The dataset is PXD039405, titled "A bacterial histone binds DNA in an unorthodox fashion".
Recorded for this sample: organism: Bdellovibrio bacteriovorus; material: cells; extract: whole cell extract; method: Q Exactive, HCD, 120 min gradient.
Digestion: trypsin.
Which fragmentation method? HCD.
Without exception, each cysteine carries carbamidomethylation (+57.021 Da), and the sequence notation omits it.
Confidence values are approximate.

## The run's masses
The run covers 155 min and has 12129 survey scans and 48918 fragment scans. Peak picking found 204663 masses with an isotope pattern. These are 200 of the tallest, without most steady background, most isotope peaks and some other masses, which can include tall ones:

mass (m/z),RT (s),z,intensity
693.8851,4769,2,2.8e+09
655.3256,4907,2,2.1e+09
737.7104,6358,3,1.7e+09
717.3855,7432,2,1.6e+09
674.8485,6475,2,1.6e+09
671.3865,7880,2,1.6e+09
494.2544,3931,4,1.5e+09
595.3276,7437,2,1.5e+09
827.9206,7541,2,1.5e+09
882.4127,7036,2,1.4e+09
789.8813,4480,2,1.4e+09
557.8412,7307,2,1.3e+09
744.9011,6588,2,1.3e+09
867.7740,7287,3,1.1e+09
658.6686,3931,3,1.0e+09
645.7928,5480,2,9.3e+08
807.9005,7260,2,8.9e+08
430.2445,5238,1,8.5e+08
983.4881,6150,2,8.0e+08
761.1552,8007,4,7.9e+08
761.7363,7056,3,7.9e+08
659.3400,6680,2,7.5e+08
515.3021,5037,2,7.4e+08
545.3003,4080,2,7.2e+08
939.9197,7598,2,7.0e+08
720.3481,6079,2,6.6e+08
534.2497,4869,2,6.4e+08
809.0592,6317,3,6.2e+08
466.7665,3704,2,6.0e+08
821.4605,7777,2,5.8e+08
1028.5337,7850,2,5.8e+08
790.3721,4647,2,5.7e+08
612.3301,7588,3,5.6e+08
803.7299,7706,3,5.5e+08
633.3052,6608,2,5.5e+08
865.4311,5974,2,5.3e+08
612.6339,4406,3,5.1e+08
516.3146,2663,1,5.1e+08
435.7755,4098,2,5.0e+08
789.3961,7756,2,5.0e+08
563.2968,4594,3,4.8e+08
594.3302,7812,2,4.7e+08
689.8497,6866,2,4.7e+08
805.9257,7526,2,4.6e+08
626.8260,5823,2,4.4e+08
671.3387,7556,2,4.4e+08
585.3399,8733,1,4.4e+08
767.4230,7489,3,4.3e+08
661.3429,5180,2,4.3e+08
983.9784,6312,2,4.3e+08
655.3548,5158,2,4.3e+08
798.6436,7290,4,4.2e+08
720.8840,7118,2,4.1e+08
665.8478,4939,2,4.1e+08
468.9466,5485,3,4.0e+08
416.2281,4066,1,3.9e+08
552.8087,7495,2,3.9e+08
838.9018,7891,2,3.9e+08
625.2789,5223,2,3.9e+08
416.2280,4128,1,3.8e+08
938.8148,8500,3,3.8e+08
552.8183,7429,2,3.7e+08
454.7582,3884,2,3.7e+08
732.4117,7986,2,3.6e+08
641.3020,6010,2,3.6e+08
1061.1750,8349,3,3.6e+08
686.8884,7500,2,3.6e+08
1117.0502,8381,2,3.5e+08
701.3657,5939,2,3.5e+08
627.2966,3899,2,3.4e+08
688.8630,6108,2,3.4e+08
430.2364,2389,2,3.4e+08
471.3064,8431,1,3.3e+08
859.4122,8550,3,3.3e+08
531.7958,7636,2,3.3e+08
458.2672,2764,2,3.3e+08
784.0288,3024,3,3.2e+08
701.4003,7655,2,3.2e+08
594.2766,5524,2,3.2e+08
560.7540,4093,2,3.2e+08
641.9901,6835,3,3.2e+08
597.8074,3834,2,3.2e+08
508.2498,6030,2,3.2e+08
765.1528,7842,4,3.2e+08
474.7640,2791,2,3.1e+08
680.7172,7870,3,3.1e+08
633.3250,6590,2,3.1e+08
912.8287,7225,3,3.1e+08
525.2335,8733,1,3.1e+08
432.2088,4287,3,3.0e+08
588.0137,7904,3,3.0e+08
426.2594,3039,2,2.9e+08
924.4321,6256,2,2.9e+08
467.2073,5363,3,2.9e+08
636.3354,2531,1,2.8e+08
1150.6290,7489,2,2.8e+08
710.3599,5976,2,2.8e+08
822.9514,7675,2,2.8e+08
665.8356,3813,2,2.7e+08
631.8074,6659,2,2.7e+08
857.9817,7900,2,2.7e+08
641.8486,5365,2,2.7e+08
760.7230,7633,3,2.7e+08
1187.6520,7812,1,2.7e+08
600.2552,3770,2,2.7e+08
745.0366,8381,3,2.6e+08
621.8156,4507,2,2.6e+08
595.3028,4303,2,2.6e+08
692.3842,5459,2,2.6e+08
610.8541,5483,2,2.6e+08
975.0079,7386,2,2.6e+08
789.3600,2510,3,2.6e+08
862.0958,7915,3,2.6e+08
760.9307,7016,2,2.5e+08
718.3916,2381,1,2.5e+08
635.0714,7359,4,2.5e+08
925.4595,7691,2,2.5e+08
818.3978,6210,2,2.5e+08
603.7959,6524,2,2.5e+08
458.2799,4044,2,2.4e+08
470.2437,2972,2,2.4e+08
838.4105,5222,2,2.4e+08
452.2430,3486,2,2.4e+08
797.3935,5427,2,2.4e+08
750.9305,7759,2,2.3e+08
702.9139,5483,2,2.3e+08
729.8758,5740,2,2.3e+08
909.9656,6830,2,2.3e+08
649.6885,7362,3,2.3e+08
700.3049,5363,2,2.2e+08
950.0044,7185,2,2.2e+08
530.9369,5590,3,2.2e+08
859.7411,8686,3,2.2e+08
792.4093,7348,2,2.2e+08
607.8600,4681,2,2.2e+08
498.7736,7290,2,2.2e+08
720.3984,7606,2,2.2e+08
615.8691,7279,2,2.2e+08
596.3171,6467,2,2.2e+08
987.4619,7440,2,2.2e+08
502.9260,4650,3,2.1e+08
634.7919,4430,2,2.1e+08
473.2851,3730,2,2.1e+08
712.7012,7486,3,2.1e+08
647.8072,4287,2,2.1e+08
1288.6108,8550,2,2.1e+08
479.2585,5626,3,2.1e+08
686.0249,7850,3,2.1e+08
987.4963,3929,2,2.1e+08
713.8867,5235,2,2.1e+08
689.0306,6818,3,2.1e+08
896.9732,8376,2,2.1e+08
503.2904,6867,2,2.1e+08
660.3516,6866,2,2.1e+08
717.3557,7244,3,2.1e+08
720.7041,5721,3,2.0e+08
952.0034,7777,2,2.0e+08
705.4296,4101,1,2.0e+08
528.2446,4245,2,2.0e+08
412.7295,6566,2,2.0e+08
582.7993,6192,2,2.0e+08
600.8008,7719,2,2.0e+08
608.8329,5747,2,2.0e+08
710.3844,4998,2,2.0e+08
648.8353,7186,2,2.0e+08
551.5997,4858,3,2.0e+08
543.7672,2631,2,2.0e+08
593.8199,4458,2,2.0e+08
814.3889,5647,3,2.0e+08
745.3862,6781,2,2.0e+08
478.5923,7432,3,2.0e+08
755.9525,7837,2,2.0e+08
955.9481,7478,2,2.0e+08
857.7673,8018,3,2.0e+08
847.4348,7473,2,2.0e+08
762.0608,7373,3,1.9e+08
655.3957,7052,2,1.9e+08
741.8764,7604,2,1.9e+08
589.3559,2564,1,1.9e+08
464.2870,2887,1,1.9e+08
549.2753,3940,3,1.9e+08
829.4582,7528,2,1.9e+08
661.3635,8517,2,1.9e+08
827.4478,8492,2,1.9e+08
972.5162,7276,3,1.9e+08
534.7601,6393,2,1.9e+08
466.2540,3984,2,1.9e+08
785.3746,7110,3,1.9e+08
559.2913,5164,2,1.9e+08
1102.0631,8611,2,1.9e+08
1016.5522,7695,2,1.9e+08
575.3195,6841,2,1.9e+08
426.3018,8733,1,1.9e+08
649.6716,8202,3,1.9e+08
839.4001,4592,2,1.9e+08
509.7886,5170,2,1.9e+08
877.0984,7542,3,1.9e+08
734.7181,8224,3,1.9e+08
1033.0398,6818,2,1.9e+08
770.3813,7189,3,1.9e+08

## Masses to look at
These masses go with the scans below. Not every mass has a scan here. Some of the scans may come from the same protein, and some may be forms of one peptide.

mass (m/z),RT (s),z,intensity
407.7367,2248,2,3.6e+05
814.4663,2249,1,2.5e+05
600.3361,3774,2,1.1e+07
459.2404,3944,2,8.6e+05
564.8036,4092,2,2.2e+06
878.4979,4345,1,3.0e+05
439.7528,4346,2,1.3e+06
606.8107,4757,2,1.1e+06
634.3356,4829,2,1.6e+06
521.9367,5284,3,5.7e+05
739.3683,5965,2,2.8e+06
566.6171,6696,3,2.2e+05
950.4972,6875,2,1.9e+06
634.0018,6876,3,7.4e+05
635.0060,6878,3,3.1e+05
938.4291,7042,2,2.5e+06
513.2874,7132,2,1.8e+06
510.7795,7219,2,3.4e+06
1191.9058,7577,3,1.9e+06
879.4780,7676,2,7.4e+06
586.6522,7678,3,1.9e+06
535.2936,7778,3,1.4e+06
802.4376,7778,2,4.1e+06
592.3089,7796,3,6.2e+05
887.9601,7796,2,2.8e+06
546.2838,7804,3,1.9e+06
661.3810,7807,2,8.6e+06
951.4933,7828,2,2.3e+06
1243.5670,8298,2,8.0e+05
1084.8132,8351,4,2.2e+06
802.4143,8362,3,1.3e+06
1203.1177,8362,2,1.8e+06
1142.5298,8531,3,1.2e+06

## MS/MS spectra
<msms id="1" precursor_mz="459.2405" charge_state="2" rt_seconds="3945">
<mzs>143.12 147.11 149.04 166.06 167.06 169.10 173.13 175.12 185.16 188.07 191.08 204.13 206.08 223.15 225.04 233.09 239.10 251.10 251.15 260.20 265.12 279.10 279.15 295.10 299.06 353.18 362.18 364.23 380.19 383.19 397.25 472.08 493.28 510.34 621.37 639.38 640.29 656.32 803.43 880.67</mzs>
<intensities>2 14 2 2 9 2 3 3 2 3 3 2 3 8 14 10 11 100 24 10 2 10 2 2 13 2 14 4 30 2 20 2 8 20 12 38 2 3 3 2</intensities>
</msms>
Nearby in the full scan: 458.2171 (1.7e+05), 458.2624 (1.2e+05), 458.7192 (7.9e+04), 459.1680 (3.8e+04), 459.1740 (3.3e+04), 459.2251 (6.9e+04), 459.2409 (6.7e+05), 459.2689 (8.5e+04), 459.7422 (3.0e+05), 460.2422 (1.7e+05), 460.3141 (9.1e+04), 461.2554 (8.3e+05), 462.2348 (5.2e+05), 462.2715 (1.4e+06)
Peak labels:
147.11  y1
260.20  y2
397.25  y3
510.34  y4
639.38  y5
279.10  b2
621.37  y5-H2O
251.10  a2
223.15  IH-CO internal
251.15  IH internal
362.18  EIH-H2O internal
364.23  IHL internal
380.19  EIH internal
493.28  EIHL internal
Sequence: DYEIHLK (confidence 99%)
From: Putative soluble lytic transglycosylase (mltE, Q6MNV6)

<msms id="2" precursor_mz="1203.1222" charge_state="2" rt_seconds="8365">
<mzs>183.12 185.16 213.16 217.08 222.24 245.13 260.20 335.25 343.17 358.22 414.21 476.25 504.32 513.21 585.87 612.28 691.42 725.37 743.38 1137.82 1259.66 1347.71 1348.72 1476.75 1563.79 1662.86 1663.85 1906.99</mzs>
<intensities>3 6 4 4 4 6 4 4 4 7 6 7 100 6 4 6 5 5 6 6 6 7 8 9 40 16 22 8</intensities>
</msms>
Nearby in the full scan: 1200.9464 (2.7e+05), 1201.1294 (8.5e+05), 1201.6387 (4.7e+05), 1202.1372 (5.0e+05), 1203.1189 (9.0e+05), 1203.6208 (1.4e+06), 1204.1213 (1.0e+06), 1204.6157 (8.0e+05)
Peak labels:
260.20  y2
504.32  y4
1347.71  y12
1476.75  y13
1563.79  y14
1662.86  y15
213.16  b2
743.38  b7
1259.66  y11-NH3
725.37  b7-H2O
185.16  a2
217.08  SE internal
245.13  PF internal
1348.72  y12 iso1
1663.85  y15 iso1
Sequence: VLSEAGWVSEAQEELSSVPFLK (confidence 90%)
From: Putative soluble lytic transglycosylase (mltE, Q6MNV6)

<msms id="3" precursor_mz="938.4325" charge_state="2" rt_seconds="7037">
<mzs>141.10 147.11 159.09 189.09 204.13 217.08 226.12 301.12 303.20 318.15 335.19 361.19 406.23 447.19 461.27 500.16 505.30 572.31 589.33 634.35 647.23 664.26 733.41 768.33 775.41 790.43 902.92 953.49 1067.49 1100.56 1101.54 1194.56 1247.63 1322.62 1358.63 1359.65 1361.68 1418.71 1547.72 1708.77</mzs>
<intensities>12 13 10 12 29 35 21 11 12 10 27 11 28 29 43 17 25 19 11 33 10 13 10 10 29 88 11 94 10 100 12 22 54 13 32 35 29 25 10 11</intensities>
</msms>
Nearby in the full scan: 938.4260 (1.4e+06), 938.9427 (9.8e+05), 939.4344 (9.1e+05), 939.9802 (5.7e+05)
Peak labels:
147.11  y1
204.13  y2
303.20  y3
461.27  y5
589.33  y6
775.41  y7
1358.63  y12
902.92  y16++
226.12  b3
572.31  y6-NH3
141.10  a2
318.15  PGY internal
447.19  PGYE internal
159.09  imm(W)
1359.65  y12 iso1
Sequence: APGYESGFEYWQGTVGK (confidence 99%)
From: Uncharacterized protein (Bd2534, Q6MK76)

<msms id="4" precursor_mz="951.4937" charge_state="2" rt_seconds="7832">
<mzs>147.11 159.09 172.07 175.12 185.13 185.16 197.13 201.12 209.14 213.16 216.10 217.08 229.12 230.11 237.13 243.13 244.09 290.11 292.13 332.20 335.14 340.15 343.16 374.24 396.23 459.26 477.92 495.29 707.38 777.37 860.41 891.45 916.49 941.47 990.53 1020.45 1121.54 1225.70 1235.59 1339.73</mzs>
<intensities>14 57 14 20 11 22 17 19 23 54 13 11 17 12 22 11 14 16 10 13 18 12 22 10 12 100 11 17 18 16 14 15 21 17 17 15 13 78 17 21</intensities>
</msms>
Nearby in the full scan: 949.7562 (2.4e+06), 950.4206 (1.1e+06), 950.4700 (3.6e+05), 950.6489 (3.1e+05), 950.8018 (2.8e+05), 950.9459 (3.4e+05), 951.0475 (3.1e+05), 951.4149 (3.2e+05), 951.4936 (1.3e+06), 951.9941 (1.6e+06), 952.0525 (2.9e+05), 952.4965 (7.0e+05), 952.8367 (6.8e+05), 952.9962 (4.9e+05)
Peak labels:
147.11  y1
374.24  y3
916.49  y7
1225.70  y10
1339.73  y11
172.07  b2
335.14  b3
343.16  EVN internal
159.09  imm(W)
Sequence: GNYEVNPVLWQDLLNK (confidence 80%); or another sequence or form (confidence 20%)
From: Putative soluble lytic transglycosylase (mltE, Q6MNV6), if the peptide is right

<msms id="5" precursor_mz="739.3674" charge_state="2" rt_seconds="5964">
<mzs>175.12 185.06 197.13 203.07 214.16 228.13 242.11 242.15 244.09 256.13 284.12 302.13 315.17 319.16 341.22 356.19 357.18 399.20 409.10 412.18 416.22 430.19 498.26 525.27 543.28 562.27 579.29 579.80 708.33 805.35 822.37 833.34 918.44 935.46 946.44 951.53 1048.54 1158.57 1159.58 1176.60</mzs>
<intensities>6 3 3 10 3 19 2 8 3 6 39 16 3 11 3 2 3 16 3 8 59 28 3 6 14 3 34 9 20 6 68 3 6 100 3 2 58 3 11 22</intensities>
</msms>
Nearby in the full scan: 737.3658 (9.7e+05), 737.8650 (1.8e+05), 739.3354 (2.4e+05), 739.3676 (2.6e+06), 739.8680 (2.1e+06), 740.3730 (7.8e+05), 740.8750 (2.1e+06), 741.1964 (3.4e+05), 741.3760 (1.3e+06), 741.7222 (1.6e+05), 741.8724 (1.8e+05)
Peak labels:
175.12  y1
416.22  y4
579.29  y5
708.33  y6
822.37  y7
935.46  y8
1048.54  y9
1176.60  y10
203.07  b2
302.13  b3
430.19  b4
543.28  b5
399.20  y4-NH3
805.35  y7-NH3
918.44  y8-NH3
579.80  y10-H2O++
185.06  b2-H2O
284.12  b3-H2O
412.18  b4-H2O
525.27  b5-H2O
214.16  QI-CO internal
228.13  VQ internal
242.11  PGS internal
242.15  QI internal
244.09  NE internal
315.17  SVQ internal
341.22  VQI internal
357.18  LNE internal
Sequence: DSVQILNEYPGSR (confidence 99%)
From: Putative soluble lytic transglycosylase (mltE, Q6MNV6)

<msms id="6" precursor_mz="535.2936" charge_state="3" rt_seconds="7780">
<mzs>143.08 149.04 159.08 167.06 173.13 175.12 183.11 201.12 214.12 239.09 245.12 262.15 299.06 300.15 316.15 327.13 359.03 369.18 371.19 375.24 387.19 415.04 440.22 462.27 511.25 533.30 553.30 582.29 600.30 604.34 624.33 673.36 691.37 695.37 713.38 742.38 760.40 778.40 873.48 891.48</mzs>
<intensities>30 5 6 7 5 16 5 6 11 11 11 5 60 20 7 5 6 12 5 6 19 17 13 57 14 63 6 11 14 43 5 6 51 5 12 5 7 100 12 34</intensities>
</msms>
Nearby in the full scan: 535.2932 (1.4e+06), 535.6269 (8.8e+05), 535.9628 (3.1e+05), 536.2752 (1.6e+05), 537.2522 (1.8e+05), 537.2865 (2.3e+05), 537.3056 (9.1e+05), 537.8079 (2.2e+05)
Peak labels:
175.12  y1
262.15  y2
375.24  y3
462.27  y4
533.30  y5
604.34  y6
691.37  y7
778.40  y8
891.48  y9
143.08  b2
214.12  b3
600.30  b7
713.38  b8
245.12  y2-NH3
673.36  y7-H2O
760.40  y8-H2O
873.48  y9-H2O
511.25  b6-H2O
582.29  b7-H2O
695.37  b8-H2O
159.08  AS internal
173.13  SI-CO internal
183.11  SI-H2O internal
201.12  SI internal
300.15  IDA internal
316.15  SID internal
387.19  ASID internal
Sequence: AAASIDALLSSAASLSR (confidence 99%)
From: Putative soluble lytic transglycosylase (mltE, Q6MNV6)

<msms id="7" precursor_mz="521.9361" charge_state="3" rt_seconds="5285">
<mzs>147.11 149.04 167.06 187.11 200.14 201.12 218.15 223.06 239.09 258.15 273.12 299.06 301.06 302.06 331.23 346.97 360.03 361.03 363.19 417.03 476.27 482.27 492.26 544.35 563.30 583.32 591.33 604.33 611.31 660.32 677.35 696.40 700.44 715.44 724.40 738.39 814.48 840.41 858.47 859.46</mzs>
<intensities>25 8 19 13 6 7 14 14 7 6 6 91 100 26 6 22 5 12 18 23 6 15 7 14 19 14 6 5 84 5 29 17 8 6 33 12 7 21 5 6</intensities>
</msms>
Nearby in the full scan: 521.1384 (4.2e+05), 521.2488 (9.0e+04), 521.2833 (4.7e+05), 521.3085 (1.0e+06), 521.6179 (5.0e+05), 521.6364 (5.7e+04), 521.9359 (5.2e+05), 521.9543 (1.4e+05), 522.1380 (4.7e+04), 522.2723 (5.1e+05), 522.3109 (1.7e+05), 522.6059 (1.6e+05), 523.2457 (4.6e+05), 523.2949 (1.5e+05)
Peak labels:
147.11  y1
363.19  y3
476.27  y4
563.30  y5
677.35  y6
840.41  y7
482.27  b4
611.31  b5
724.40  b6
258.15  y2-H2O
660.32  y6-NH3
583.32  a5
696.40  a6
Sequence: DRPLEIYNSLSEK (confidence 90%)
From: Putative soluble lytic transglycosylase (mltE, Q6MNV6)
Apparently also in the isolation window: VSGQTQFNGVNVLAK, charge 3, m/z 521.28; its peaks: b2 187.11, y2 218.15, y3 331.23, y5 544.35, y7 700.44, y8 814.48

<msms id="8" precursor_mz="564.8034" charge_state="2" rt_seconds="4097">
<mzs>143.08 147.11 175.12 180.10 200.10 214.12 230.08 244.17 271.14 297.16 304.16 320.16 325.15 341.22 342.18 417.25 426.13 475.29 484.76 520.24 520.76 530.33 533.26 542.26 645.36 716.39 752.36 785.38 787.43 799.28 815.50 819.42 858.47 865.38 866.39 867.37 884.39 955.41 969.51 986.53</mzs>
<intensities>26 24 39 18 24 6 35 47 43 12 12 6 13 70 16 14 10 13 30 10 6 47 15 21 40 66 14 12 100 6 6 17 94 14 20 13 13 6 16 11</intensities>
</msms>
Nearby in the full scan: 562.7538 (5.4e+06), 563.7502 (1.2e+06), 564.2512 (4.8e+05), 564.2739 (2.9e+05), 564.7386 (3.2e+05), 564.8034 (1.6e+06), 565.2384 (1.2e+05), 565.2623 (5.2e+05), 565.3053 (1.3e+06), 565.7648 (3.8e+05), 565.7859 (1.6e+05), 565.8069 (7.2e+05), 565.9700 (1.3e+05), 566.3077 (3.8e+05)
Peak labels:
175.12  y1
304.16  y2
417.25  y3
530.33  y4
645.36  y5
716.39  y6
787.43  y7
858.47  y8
986.53  y9
143.08  b2
271.14  b3
342.18  b4
969.51  y9-NH3
484.76  y9-H2O++
325.15  b4-NH3
200.10  AQ internal
214.12  AAA internal
Sequence: AAQAAADLIER (confidence 99%)
From: Putative soluble lytic transglycosylase (mltE, Q6MNV6)

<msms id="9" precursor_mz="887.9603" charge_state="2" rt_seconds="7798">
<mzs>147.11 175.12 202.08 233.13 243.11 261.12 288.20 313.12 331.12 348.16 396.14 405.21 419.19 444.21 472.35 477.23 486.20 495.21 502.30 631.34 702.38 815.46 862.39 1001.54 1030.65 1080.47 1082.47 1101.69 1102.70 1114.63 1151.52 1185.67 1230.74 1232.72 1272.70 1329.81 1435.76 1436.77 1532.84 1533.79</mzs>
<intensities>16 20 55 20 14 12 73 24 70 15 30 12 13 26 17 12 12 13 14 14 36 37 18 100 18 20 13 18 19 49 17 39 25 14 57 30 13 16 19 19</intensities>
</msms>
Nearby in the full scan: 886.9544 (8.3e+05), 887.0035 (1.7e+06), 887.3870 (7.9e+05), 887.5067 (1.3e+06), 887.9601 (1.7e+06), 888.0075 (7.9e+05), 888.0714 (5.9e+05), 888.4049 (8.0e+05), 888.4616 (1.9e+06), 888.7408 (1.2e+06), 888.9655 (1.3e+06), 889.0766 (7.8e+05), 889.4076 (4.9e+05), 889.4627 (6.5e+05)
Peak labels:
175.12  y1
288.20  y2
502.30  y4
631.34  y5
702.38  y6
815.46  y7
1001.54  y8
1114.63  y9
1185.67  y10
1272.70  y11
1435.76  y12
243.11  b3
486.20  b5-NH3
233.13  PY-CO internal
261.12  PY internal
348.16  PYS internal
419.19  PYSA internal
1436.77  y12 iso1
Sequence: AGNPYSAIWIAEVDIR (confidence 99%)
From: Uncharacterized protein (Bd2534, Q6MK76)
Apparently also in the isolation window: NSEIVEASSTGLLLLVK, charge 2, m/z 887.00; its peaks: y1 147.11, b2 202.08, b3 331.12, b4 444.21, y4 472.35, y10 1030.65, y11 1101.69, y12 1230.74

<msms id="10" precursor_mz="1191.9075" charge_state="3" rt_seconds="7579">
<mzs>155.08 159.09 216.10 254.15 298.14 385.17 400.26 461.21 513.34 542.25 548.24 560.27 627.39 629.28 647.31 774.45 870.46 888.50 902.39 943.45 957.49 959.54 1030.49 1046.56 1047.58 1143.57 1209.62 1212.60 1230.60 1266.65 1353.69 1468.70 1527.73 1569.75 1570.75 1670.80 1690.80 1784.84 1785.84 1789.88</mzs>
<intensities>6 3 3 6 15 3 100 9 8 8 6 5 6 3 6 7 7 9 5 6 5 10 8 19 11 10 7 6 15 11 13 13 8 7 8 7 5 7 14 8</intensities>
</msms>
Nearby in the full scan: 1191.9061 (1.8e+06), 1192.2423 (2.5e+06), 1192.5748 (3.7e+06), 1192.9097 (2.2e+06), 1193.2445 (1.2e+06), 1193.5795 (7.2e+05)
Peak labels:
400.26  y4
513.34  y5
627.39  y6
774.45  y7
888.50  y8
959.54  y9
1046.56  y10
1209.62  y11
1266.65  y12
1353.69  y13
1468.70  y14
1569.75  y15
1670.80  y16
1784.84  y17
870.46  b8
957.49  b9
1143.57  b10
1230.60  b11
1527.73  b14
1690.80  b15
1789.88  b16
1212.60  b11-H2O
943.45  b17-H2O++
155.08  PG internal
216.10  NT internal
254.15  PGV internal
298.14  PAE internal
385.17  SPAE internal
461.21  PAEY internal
542.25  PESID internal
560.27  PAEYV internal
159.09  imm(W)
1570.75  y15 iso1
1785.84  y17 iso1
Sequence: SLKPESIDSWSPAEYVNTTDSGYSANFNIPGVK (confidence 99%)
From: Uncharacterized protein (Bd2534, Q6MK76)

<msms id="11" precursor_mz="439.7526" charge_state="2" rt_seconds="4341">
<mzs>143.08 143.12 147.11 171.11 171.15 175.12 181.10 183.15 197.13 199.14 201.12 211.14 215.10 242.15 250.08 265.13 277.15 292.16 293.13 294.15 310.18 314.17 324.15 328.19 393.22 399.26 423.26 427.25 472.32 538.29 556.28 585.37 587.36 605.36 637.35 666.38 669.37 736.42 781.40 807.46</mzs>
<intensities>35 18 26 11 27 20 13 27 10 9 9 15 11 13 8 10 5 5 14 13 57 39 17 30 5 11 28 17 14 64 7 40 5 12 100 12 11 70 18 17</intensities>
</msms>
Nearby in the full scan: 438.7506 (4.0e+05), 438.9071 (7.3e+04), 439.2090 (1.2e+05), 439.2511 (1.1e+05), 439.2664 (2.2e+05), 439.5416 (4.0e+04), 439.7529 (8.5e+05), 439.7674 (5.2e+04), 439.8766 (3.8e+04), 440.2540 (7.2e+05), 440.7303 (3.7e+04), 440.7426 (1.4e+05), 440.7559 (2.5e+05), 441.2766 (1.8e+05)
Peak labels:
147.11  y1
310.18  y2
423.26  y3
538.29  y4
637.35  y5
736.42  y6
807.46  y7
143.08  b2
242.15  b3
292.16  y2-H2O
143.12  AV-CO internal
171.11  AV internal
171.15  VV-CO internal
199.14  VV internal
215.10  VD internal
277.15  LY internal
314.17  VVD internal
328.19  VDL internal
427.25  VVDL internal
Sequence: AAVVDLYK (confidence 99%)
From: Putative soluble lytic transglycosylase (mltE, Q6MNV6)

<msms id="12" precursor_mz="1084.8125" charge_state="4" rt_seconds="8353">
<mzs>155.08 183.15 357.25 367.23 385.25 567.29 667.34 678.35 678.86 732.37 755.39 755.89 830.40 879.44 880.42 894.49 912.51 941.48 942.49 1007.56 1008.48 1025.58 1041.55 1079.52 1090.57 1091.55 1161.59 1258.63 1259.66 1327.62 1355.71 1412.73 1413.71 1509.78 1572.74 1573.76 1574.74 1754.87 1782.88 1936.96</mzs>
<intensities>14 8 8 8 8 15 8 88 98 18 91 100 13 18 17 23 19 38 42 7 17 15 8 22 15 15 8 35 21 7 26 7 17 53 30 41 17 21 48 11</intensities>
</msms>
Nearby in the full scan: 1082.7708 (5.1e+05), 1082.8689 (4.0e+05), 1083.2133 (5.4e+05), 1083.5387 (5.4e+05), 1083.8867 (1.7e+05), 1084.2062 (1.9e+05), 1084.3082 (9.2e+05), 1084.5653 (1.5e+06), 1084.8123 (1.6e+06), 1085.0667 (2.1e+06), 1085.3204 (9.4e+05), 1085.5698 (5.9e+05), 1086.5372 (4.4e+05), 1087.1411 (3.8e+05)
Peak labels:
667.34  y6
830.40  y7
1090.57  y9
1161.59  y10
1258.63  y11
1355.71  y12
678.35  y12++
1412.73  y13
1509.78  y14
755.39  y14++
385.25  b4
367.23  b4-H2O
912.51  b9-H2O
1025.58  b10-H2O
357.25  a4
567.29  PGPPAF internal
678.86  y12++ iso1
755.89  y14++ iso1
Sequence: ALSLLTETTLPEWYDLERPASVEPLPGPPAFLYYQATGK selected as M+2 (confidence 60%); or another sequence or form (confidence 40%)
From: Uncharacterized protein (Bd2534, Q6MK76), if the peptide is right

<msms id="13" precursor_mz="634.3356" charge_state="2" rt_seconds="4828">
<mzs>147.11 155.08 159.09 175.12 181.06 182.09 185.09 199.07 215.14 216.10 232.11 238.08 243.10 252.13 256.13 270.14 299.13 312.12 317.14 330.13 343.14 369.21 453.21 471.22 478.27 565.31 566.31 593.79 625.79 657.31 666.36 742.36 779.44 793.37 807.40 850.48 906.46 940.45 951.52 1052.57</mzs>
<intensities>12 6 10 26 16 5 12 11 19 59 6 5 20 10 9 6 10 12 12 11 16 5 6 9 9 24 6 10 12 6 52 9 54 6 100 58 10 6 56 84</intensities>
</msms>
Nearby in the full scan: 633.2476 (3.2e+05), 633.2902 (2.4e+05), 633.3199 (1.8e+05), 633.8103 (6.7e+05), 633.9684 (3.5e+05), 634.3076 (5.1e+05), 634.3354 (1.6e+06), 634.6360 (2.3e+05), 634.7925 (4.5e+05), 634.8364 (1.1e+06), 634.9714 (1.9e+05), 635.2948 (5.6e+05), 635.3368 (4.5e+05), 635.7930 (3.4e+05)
Peak labels:
175.12  y1
478.27  y4
565.31  y5
666.36  y6
779.44  y7
850.48  y8
951.52  y9
1052.57  y10
216.10  b2
317.14  b3
199.07  b2-NH3
299.13  b3-H2O
471.22  b5-H2O
215.14  LT internal
Sequence: SQTTALTSGFVR (confidence 99%)
From: Uncharacterized protein (Bd2534, Q6MK76)

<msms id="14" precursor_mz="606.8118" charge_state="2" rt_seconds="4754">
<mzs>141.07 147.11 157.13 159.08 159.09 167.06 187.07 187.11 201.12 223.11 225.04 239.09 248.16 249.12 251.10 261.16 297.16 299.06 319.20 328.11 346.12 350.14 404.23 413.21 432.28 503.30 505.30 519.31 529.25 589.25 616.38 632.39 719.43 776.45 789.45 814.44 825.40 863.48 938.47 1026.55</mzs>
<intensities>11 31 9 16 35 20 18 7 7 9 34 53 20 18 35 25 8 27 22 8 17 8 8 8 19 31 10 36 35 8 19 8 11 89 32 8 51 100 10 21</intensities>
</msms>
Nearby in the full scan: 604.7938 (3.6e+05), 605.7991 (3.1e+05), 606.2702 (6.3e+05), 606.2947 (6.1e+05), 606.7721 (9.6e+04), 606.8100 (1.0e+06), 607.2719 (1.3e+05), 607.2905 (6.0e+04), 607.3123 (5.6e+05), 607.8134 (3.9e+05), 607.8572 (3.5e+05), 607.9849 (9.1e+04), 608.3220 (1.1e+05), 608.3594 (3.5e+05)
Peak labels:
147.11  y1
248.16  y2
319.20  y3
432.28  y4
519.31  y5
632.39  y6
719.43  y7
776.45  y8
863.48  y9
1026.55  y10
187.07  b2
350.14  b3
159.08  a2
201.12  SL internal
223.11  YS-CO internal
251.10  YS internal
Sequence: ADYSGSLSLATK (confidence 99%)
From: Putative soluble lytic transglycosylase (mltE, Q6MNV6)

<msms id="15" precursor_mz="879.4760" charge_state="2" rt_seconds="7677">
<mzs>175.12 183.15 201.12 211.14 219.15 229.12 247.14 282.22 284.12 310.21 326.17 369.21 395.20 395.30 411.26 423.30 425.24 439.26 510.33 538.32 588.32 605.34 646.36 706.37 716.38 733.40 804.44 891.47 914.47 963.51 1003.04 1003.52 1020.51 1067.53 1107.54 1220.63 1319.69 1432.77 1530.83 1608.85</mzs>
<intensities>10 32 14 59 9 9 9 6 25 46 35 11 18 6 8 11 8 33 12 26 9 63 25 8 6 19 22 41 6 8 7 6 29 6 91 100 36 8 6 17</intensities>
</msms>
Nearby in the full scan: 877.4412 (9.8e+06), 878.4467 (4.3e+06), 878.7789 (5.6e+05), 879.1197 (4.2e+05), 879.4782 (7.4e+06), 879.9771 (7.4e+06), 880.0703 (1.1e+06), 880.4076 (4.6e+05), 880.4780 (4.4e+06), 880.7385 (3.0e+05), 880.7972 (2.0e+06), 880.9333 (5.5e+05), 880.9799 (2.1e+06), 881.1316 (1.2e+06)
Peak labels:
175.12  y1
395.20  y3
605.34  y5
733.40  y6
804.44  y7
891.47  y8
1020.51  y9
1107.54  y10
1220.63  y11
1319.69  y12
1432.77  y13
229.12  b2
326.17  b3
439.26  b4
538.32  b5
588.32  y5-NH3
716.38  y6-NH3
201.12  a2
411.26  a4
510.33  a5
183.15  LP-CO internal
211.14  LP internal
310.21  PLV internal
423.30  LPLV internal
Sequence: DLPLVLSESAQPIGYR (confidence 99%)
From: Uncharacterized protein (Bd2534, Q6MK76)

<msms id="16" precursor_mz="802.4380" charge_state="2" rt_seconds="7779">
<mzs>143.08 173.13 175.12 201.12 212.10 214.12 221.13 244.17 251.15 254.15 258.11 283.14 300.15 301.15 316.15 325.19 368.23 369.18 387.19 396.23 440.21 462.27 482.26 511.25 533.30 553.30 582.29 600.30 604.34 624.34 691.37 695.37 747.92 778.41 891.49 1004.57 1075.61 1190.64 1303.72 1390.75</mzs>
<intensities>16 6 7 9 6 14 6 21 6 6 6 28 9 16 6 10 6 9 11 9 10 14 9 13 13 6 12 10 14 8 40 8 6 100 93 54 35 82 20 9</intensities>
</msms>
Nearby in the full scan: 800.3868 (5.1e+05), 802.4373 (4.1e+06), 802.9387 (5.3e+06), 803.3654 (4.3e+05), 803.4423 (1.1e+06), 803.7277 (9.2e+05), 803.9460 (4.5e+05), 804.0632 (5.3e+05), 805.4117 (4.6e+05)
The same neutral mass as scan 6, in a different charge state and at about the same time. Shared peaks include scan 6's b7, y1, y4, y5, y6, y7, y8 and y9.
Peak labels:
175.12  y1
462.27  y4
533.30  y5
604.34  y6
691.37  y7
778.41  y8
891.49  y9
1004.57  y10
1075.61  y11
1190.64  y12
1303.72  y13
1390.75  y14
143.08  b2
214.12  b3
301.15  b4
600.30  b7
283.14  b4-H2O
396.23  b5-H2O
511.25  b6-H2O
582.29  b7-H2O
695.37  b8-H2O
173.13  SI-CO internal
201.12  SI internal
300.15  IDA internal
316.15  SID internal
387.19  ASID internal
Sequence: AAASIDALLSSAASLSR (confidence 99%)
From: Putative soluble lytic transglycosylase (mltE, Q6MNV6)

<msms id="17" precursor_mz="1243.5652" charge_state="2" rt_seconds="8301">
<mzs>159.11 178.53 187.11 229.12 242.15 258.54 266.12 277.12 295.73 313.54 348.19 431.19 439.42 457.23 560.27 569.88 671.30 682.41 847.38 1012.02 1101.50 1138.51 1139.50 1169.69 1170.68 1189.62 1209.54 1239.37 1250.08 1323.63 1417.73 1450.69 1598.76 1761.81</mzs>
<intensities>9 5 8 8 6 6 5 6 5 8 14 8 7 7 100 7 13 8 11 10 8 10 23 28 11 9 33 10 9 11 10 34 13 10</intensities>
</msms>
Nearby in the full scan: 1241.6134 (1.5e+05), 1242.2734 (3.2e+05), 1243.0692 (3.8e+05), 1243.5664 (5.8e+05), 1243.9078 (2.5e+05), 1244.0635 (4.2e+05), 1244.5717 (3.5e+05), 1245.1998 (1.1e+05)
Peak labels:
348.19  y4
560.27  y6
847.38  y9
1138.51  y11
1209.54  y12
1450.69  y15
187.11  b2
671.30  y7-H2O
431.19  b4-H2O
159.11  a2
277.12  FE internal
Sequence: SVFDFEYFGALAYQSAEPDSGGK selected as M+1 (confidence 90%)
From: Uncharacterized protein (Bd2534, Q6MK76)

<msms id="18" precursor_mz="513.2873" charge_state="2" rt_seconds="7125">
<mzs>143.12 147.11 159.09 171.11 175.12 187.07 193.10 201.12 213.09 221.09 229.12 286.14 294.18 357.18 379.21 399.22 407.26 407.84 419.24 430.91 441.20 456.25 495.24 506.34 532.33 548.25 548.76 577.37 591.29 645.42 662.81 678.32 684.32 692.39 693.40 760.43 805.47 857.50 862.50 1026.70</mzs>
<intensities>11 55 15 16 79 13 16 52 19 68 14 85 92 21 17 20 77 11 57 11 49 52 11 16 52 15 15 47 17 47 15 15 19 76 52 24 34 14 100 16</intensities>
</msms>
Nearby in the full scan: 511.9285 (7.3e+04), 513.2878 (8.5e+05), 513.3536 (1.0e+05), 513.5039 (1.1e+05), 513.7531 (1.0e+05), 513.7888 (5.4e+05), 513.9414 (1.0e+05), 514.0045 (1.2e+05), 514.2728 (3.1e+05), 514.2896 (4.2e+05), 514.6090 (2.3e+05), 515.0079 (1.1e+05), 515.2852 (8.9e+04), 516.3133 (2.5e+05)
Peak labels:
147.11  y1
294.18  y2
407.26  y3
577.37  y5
692.39  y6
805.47  y7
862.50  y8
221.09  b2
193.10  a2
143.12  GI-CO internal
171.11  GI internal
187.07  DA internal
201.12  ID-CO internal
229.12  ID internal
286.14  GID internal
357.18  GIDA internal
399.22  IDAV internal
Sequence: YGIDAVLFK (confidence 99%)
From: Putative soluble lytic transglycosylase (mltE, Q6MNV6)

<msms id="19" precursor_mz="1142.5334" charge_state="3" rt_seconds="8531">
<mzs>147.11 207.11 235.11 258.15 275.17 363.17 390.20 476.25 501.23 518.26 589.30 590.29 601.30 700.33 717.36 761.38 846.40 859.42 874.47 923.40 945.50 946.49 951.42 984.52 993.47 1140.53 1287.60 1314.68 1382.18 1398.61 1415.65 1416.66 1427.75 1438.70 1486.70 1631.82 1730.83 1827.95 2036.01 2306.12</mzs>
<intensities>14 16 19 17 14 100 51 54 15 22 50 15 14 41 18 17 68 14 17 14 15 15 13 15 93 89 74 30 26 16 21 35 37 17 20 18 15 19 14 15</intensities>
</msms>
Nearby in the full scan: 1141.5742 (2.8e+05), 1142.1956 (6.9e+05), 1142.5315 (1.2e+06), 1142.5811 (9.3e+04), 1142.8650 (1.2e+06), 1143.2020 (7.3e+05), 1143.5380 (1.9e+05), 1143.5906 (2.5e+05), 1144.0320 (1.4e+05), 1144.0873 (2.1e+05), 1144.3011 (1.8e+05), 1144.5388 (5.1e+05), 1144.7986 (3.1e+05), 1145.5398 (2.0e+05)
Peak labels:
147.11  y1
275.17  y2
390.20  y3
518.26  y4
589.30  y5
717.36  y6
846.40  y7
993.47  y8
1140.53  y9
1287.60  y10
1415.65  y11
1486.70  y12
235.11  b2
363.17  b3
476.25  b4
761.38  b7
874.47  b8
945.50  b9
258.15  y2-NH3
501.23  y4-NH3
700.33  y6-NH3
207.11  a2
1416.66  y11 iso1
Sequence: AYQLLGDLAMLDNNYNEAQFFFEQAQDQK selected as M+1 (confidence 95%)
From: Putative soluble lytic transglycosylase (mltE, Q6MNV6)

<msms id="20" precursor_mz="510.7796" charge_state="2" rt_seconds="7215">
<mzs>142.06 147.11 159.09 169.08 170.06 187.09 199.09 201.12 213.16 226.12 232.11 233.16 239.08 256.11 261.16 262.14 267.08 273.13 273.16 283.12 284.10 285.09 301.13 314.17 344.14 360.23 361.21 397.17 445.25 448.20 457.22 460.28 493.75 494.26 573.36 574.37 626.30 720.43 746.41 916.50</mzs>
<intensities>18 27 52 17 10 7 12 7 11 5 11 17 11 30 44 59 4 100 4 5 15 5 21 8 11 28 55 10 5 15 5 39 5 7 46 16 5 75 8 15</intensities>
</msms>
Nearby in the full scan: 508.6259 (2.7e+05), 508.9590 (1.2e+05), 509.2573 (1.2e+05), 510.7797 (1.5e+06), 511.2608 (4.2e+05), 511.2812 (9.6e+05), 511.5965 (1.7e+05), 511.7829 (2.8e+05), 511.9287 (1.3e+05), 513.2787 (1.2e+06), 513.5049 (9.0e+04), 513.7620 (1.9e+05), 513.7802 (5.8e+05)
Peak labels:
147.11  y1
262.14  y2
361.21  y3
460.28  y4
573.36  y5
720.43  y6
301.13  b2
448.20  b3
445.25  y7-NH3++
283.12  b2-H2O
284.10  b2-NH3
273.13  a2
213.16  LV internal
233.16  FL-CO internal
261.16  FL internal
314.17  VVD internal
360.23  FLV internal
159.09  imm(W)
Sequence: NWFLVVDK (confidence 99%)
From: Uncharacterized protein (Bd2534, Q6MK76)

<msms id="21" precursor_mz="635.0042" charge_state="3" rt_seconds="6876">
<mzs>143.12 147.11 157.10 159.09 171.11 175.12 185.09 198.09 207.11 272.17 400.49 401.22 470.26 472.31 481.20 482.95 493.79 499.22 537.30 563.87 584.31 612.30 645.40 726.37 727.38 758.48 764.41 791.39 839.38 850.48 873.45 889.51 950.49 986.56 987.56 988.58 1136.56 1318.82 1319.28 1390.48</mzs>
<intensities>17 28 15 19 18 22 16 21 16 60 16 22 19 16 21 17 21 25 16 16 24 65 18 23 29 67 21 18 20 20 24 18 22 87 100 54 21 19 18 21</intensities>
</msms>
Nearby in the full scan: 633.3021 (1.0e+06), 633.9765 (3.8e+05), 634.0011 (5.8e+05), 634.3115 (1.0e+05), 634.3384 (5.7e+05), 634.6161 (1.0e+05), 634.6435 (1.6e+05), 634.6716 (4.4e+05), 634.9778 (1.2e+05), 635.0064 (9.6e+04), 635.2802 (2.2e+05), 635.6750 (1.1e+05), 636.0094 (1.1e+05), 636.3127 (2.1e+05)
Peak labels:
147.11  y1
645.40  y6
758.48  y7
889.51  y8
986.56  y9
493.79  y9++
537.30  y10++
185.09  b2
499.22  b6
612.30  b7
481.20  b6-H2O
157.10  a2
584.31  a7
950.49  parent++
987.56  y9 iso1
Sequence: SPGGEAINTSPMLNSALLK selected as M+3 (confidence 99%)
From: Uncharacterized protein (Bd2534, Q6MK76)

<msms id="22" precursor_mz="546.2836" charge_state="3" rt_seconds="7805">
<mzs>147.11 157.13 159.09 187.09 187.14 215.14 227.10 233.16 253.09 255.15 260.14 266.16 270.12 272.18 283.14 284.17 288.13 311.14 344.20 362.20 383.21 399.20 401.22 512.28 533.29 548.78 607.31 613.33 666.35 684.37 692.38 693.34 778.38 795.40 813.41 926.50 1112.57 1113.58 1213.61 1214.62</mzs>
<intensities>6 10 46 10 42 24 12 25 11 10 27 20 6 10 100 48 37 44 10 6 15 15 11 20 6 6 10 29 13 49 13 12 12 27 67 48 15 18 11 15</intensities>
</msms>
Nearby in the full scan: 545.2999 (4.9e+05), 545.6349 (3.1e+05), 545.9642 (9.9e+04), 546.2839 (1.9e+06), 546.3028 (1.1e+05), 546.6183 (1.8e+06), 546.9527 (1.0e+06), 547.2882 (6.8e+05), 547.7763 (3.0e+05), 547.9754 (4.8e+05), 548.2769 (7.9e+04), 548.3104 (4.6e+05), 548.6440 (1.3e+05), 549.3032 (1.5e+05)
Peak labels:
147.11  y1
284.17  y2
399.20  y3
512.28  y4
613.33  y5
684.37  y6
813.41  y7
926.50  y8
1112.57  y9
1213.61  y10
607.31  y10++
311.14  b2
266.16  y2-H2O
666.35  y6-H2O
795.40  y7-H2O
693.34  b5-H2O
283.14  a2
187.14  IT-CO internal
215.14  IT internal
253.09  DH internal
260.14  TW-CO internal
270.12  TW-H2O internal
288.13  TW internal
344.20  FIT-H2O internal
362.20  FIT internal
383.21  ITW-H2O internal
401.22  ITW internal
159.09  imm(W)
1214.62  y10 iso1
Sequence: YFITWLEATLDHK (confidence 99%)
From: Uncharacterized protein (Bd2534, Q6MK76)

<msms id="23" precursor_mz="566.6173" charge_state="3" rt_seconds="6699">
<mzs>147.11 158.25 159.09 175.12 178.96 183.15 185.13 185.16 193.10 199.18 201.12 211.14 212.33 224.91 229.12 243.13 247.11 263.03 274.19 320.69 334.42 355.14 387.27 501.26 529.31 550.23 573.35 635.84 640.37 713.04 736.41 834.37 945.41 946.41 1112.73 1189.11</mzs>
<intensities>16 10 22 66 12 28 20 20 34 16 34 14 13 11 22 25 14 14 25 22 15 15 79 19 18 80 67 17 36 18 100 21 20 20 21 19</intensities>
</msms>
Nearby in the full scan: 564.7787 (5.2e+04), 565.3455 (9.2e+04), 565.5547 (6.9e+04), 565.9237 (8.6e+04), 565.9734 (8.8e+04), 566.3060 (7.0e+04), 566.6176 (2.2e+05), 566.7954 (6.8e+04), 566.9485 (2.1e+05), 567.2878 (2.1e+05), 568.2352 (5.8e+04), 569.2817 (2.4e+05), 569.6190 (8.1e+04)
Peak labels:
175.12  y1
274.19  y2
387.27  y3
573.35  y4
736.41  y5
550.23  b4
834.37  b7
945.41  b8-NH3
201.12  DL-CO internal
229.12  DL internal
159.09  imm(W)
946.41  b8-NH3 iso1
Sequence: DRYDLNGQYWLVR (confidence 99%)
From: Putative soluble lytic transglycosylase (mltE, Q6MNV6)

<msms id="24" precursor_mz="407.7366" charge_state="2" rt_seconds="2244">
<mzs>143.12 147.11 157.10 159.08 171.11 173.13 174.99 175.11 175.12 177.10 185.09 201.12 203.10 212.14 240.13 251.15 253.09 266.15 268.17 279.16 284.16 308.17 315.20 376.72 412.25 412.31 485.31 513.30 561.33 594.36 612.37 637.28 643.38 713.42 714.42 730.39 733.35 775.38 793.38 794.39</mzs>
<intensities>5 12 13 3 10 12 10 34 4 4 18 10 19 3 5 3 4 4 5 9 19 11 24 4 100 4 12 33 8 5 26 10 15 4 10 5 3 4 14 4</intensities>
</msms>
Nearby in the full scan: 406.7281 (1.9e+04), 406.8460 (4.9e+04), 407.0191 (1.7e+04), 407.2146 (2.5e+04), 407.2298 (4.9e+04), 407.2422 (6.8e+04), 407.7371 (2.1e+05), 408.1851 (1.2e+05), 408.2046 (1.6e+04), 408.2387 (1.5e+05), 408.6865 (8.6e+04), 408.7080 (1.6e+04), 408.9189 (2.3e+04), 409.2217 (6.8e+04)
Peak labels:
147.11  y1
315.20  y3
412.25  y4
513.30  y5
612.37  y6
713.42  y7
203.10  b2
201.12  y2-NH3
594.36  y6-H2O
185.09  b2-H2O
284.16  b3-H2O
175.11  a2
266.15  PPA internal
Sequence: TTVTPPAK (confidence 99%)
From: Putative soluble lytic transglycosylase (mltE, Q6MNV6)

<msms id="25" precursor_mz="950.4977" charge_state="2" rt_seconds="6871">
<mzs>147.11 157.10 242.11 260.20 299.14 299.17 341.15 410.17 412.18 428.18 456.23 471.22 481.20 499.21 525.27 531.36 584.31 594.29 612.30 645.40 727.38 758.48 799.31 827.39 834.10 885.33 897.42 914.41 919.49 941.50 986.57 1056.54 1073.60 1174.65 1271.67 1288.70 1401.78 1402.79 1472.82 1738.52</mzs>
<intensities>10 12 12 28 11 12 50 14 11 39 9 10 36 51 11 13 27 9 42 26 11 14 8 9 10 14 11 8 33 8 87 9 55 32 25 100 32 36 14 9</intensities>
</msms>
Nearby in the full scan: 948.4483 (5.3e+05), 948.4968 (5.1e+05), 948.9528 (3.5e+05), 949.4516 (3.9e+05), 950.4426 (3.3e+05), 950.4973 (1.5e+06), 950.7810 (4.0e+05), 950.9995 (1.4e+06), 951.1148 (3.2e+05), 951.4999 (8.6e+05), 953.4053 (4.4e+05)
Peak labels:
147.11  y1
260.20  y2
531.36  y5
645.40  y6
758.48  y7
986.57  y9
1073.60  y10
1174.65  y11
1288.70  y12
1401.78  y13
1472.82  y14
242.11  b3
299.14  b4
428.18  b5
499.21  b6
612.30  b7
827.39  b9
1271.67  y12-NH3
410.17  b5-H2O
481.20  b6-H2O
594.29  b7-H2O
157.10  a2
471.22  a6
584.31  a7
941.50  parent-H2O++
299.17  AIN internal
341.15  PGGE internal
412.18  PGGEA internal
525.27  PGGEAI internal
1402.79  y13 iso1
Sequence: SPGGEAINTSPMLNSALLK (confidence 99%)
From: Uncharacterized protein (Bd2534, Q6MK76)

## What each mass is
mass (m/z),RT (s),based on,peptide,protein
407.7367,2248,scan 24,TTVTPPAK,mltE
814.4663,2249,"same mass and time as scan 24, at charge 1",TTVTPPAK,mltE
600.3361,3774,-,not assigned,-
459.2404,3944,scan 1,DYEIHLK,mltE
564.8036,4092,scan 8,AAQAAADLIER,mltE
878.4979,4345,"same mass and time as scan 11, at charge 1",AAVVDLYK,mltE
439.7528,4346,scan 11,AAVVDLYK,mltE
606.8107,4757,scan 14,ADYSGSLSLATK,mltE
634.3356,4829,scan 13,SQTTALTSGFVR,Uncharacterized protein (Q6MK76)
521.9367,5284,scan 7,DRPLEIYNSLSEK,mltE
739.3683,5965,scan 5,DSVQILNEYPGSR,mltE
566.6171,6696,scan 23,DRYDLNGQYWLVR,mltE
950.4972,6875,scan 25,SPGGEAINTSPMLNSALLK,Uncharacterized protein (Q6MK76)
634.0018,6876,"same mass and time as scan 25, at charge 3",SPGGEAINTSPMLNSALLK,Uncharacterized protein (Q6MK76)
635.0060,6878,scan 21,SPGGEAINTSPMLNSALLK selected as M+3,Uncharacterized protein (Q6MK76)
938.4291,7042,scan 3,APGYESGFEYWQGTVGK,Uncharacterized protein (Q6MK76)
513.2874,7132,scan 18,YGIDAVLFK,mltE
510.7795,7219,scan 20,NWFLVVDK,Uncharacterized protein (Q6MK76)
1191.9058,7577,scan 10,SLKPESIDSWSPAEYVNTTDSGYSANFNIPGVK,Uncharacterized protein (Q6MK76)
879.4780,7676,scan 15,DLPLVLSESAQPIGYR,Uncharacterized protein (Q6MK76)
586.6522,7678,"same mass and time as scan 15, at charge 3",DLPLVLSESAQPIGYR,Uncharacterized protein (Q6MK76)
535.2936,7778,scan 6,AAASIDALLSSAASLSR,mltE
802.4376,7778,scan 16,AAASIDALLSSAASLSR,mltE
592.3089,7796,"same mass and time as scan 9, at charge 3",AGNPYSAIWIAEVDIR,Uncharacterized protein (Q6MK76)
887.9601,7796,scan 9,AGNPYSAIWIAEVDIR,Uncharacterized protein (Q6MK76)
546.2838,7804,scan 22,YFITWLEATLDHK,Uncharacterized protein (Q6MK76)
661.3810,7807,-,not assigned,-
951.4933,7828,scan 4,GNYEVNPVLWQDLLNK (uncertain),"mltE, if the peptide is right"
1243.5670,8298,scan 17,SVFDFEYFGALAYQSAEPDSGGK selected as M+1,Uncharacterized protein (Q6MK76)
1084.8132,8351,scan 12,ALSLLTETTLPEWYDLERPASVEPLPGPPAFLYYQATGK selected as M+2 (uncertain),"Uncharacterized protein (Q6MK76), if the peptide is right"
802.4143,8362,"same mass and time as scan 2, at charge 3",VLSEAGWVSEAQEELSSVPFLK,mltE
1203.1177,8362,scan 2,VLSEAGWVSEAQEELSSVPFLK,mltE
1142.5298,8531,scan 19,AYQLLGDLAMLDNNYNEAQFFFEQAQDQK selected as M+1,mltE

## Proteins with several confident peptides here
- Scans 1, 2, 5, 6, 7, 8, 11, 14, 16, 18, 19, 23 and 24: 12 peptides of Putative soluble lytic transglycosylase (mltE, Q6MNV6). These scans cover residues 32-39, 57-63, 152-168, 174-202, 219-226, 260-272, 279-291, 320-331, 412-424, 434-444, 494-515 and 575-583 of its 742 residues. Scan 4 may belong here too.
- Scans 3, 9, 10, 13, 15, 17, 20, 21, 22 and 25: 9 peptides of Uncharacterized protein (Bd2534, Q6MK76). These scans cover residues 96-107, 225-241, 257-272, 286-298, 315-330, 378-410, 439-461, 511-529 and 536-543 of its 546 residues. Scan 12 may belong here too.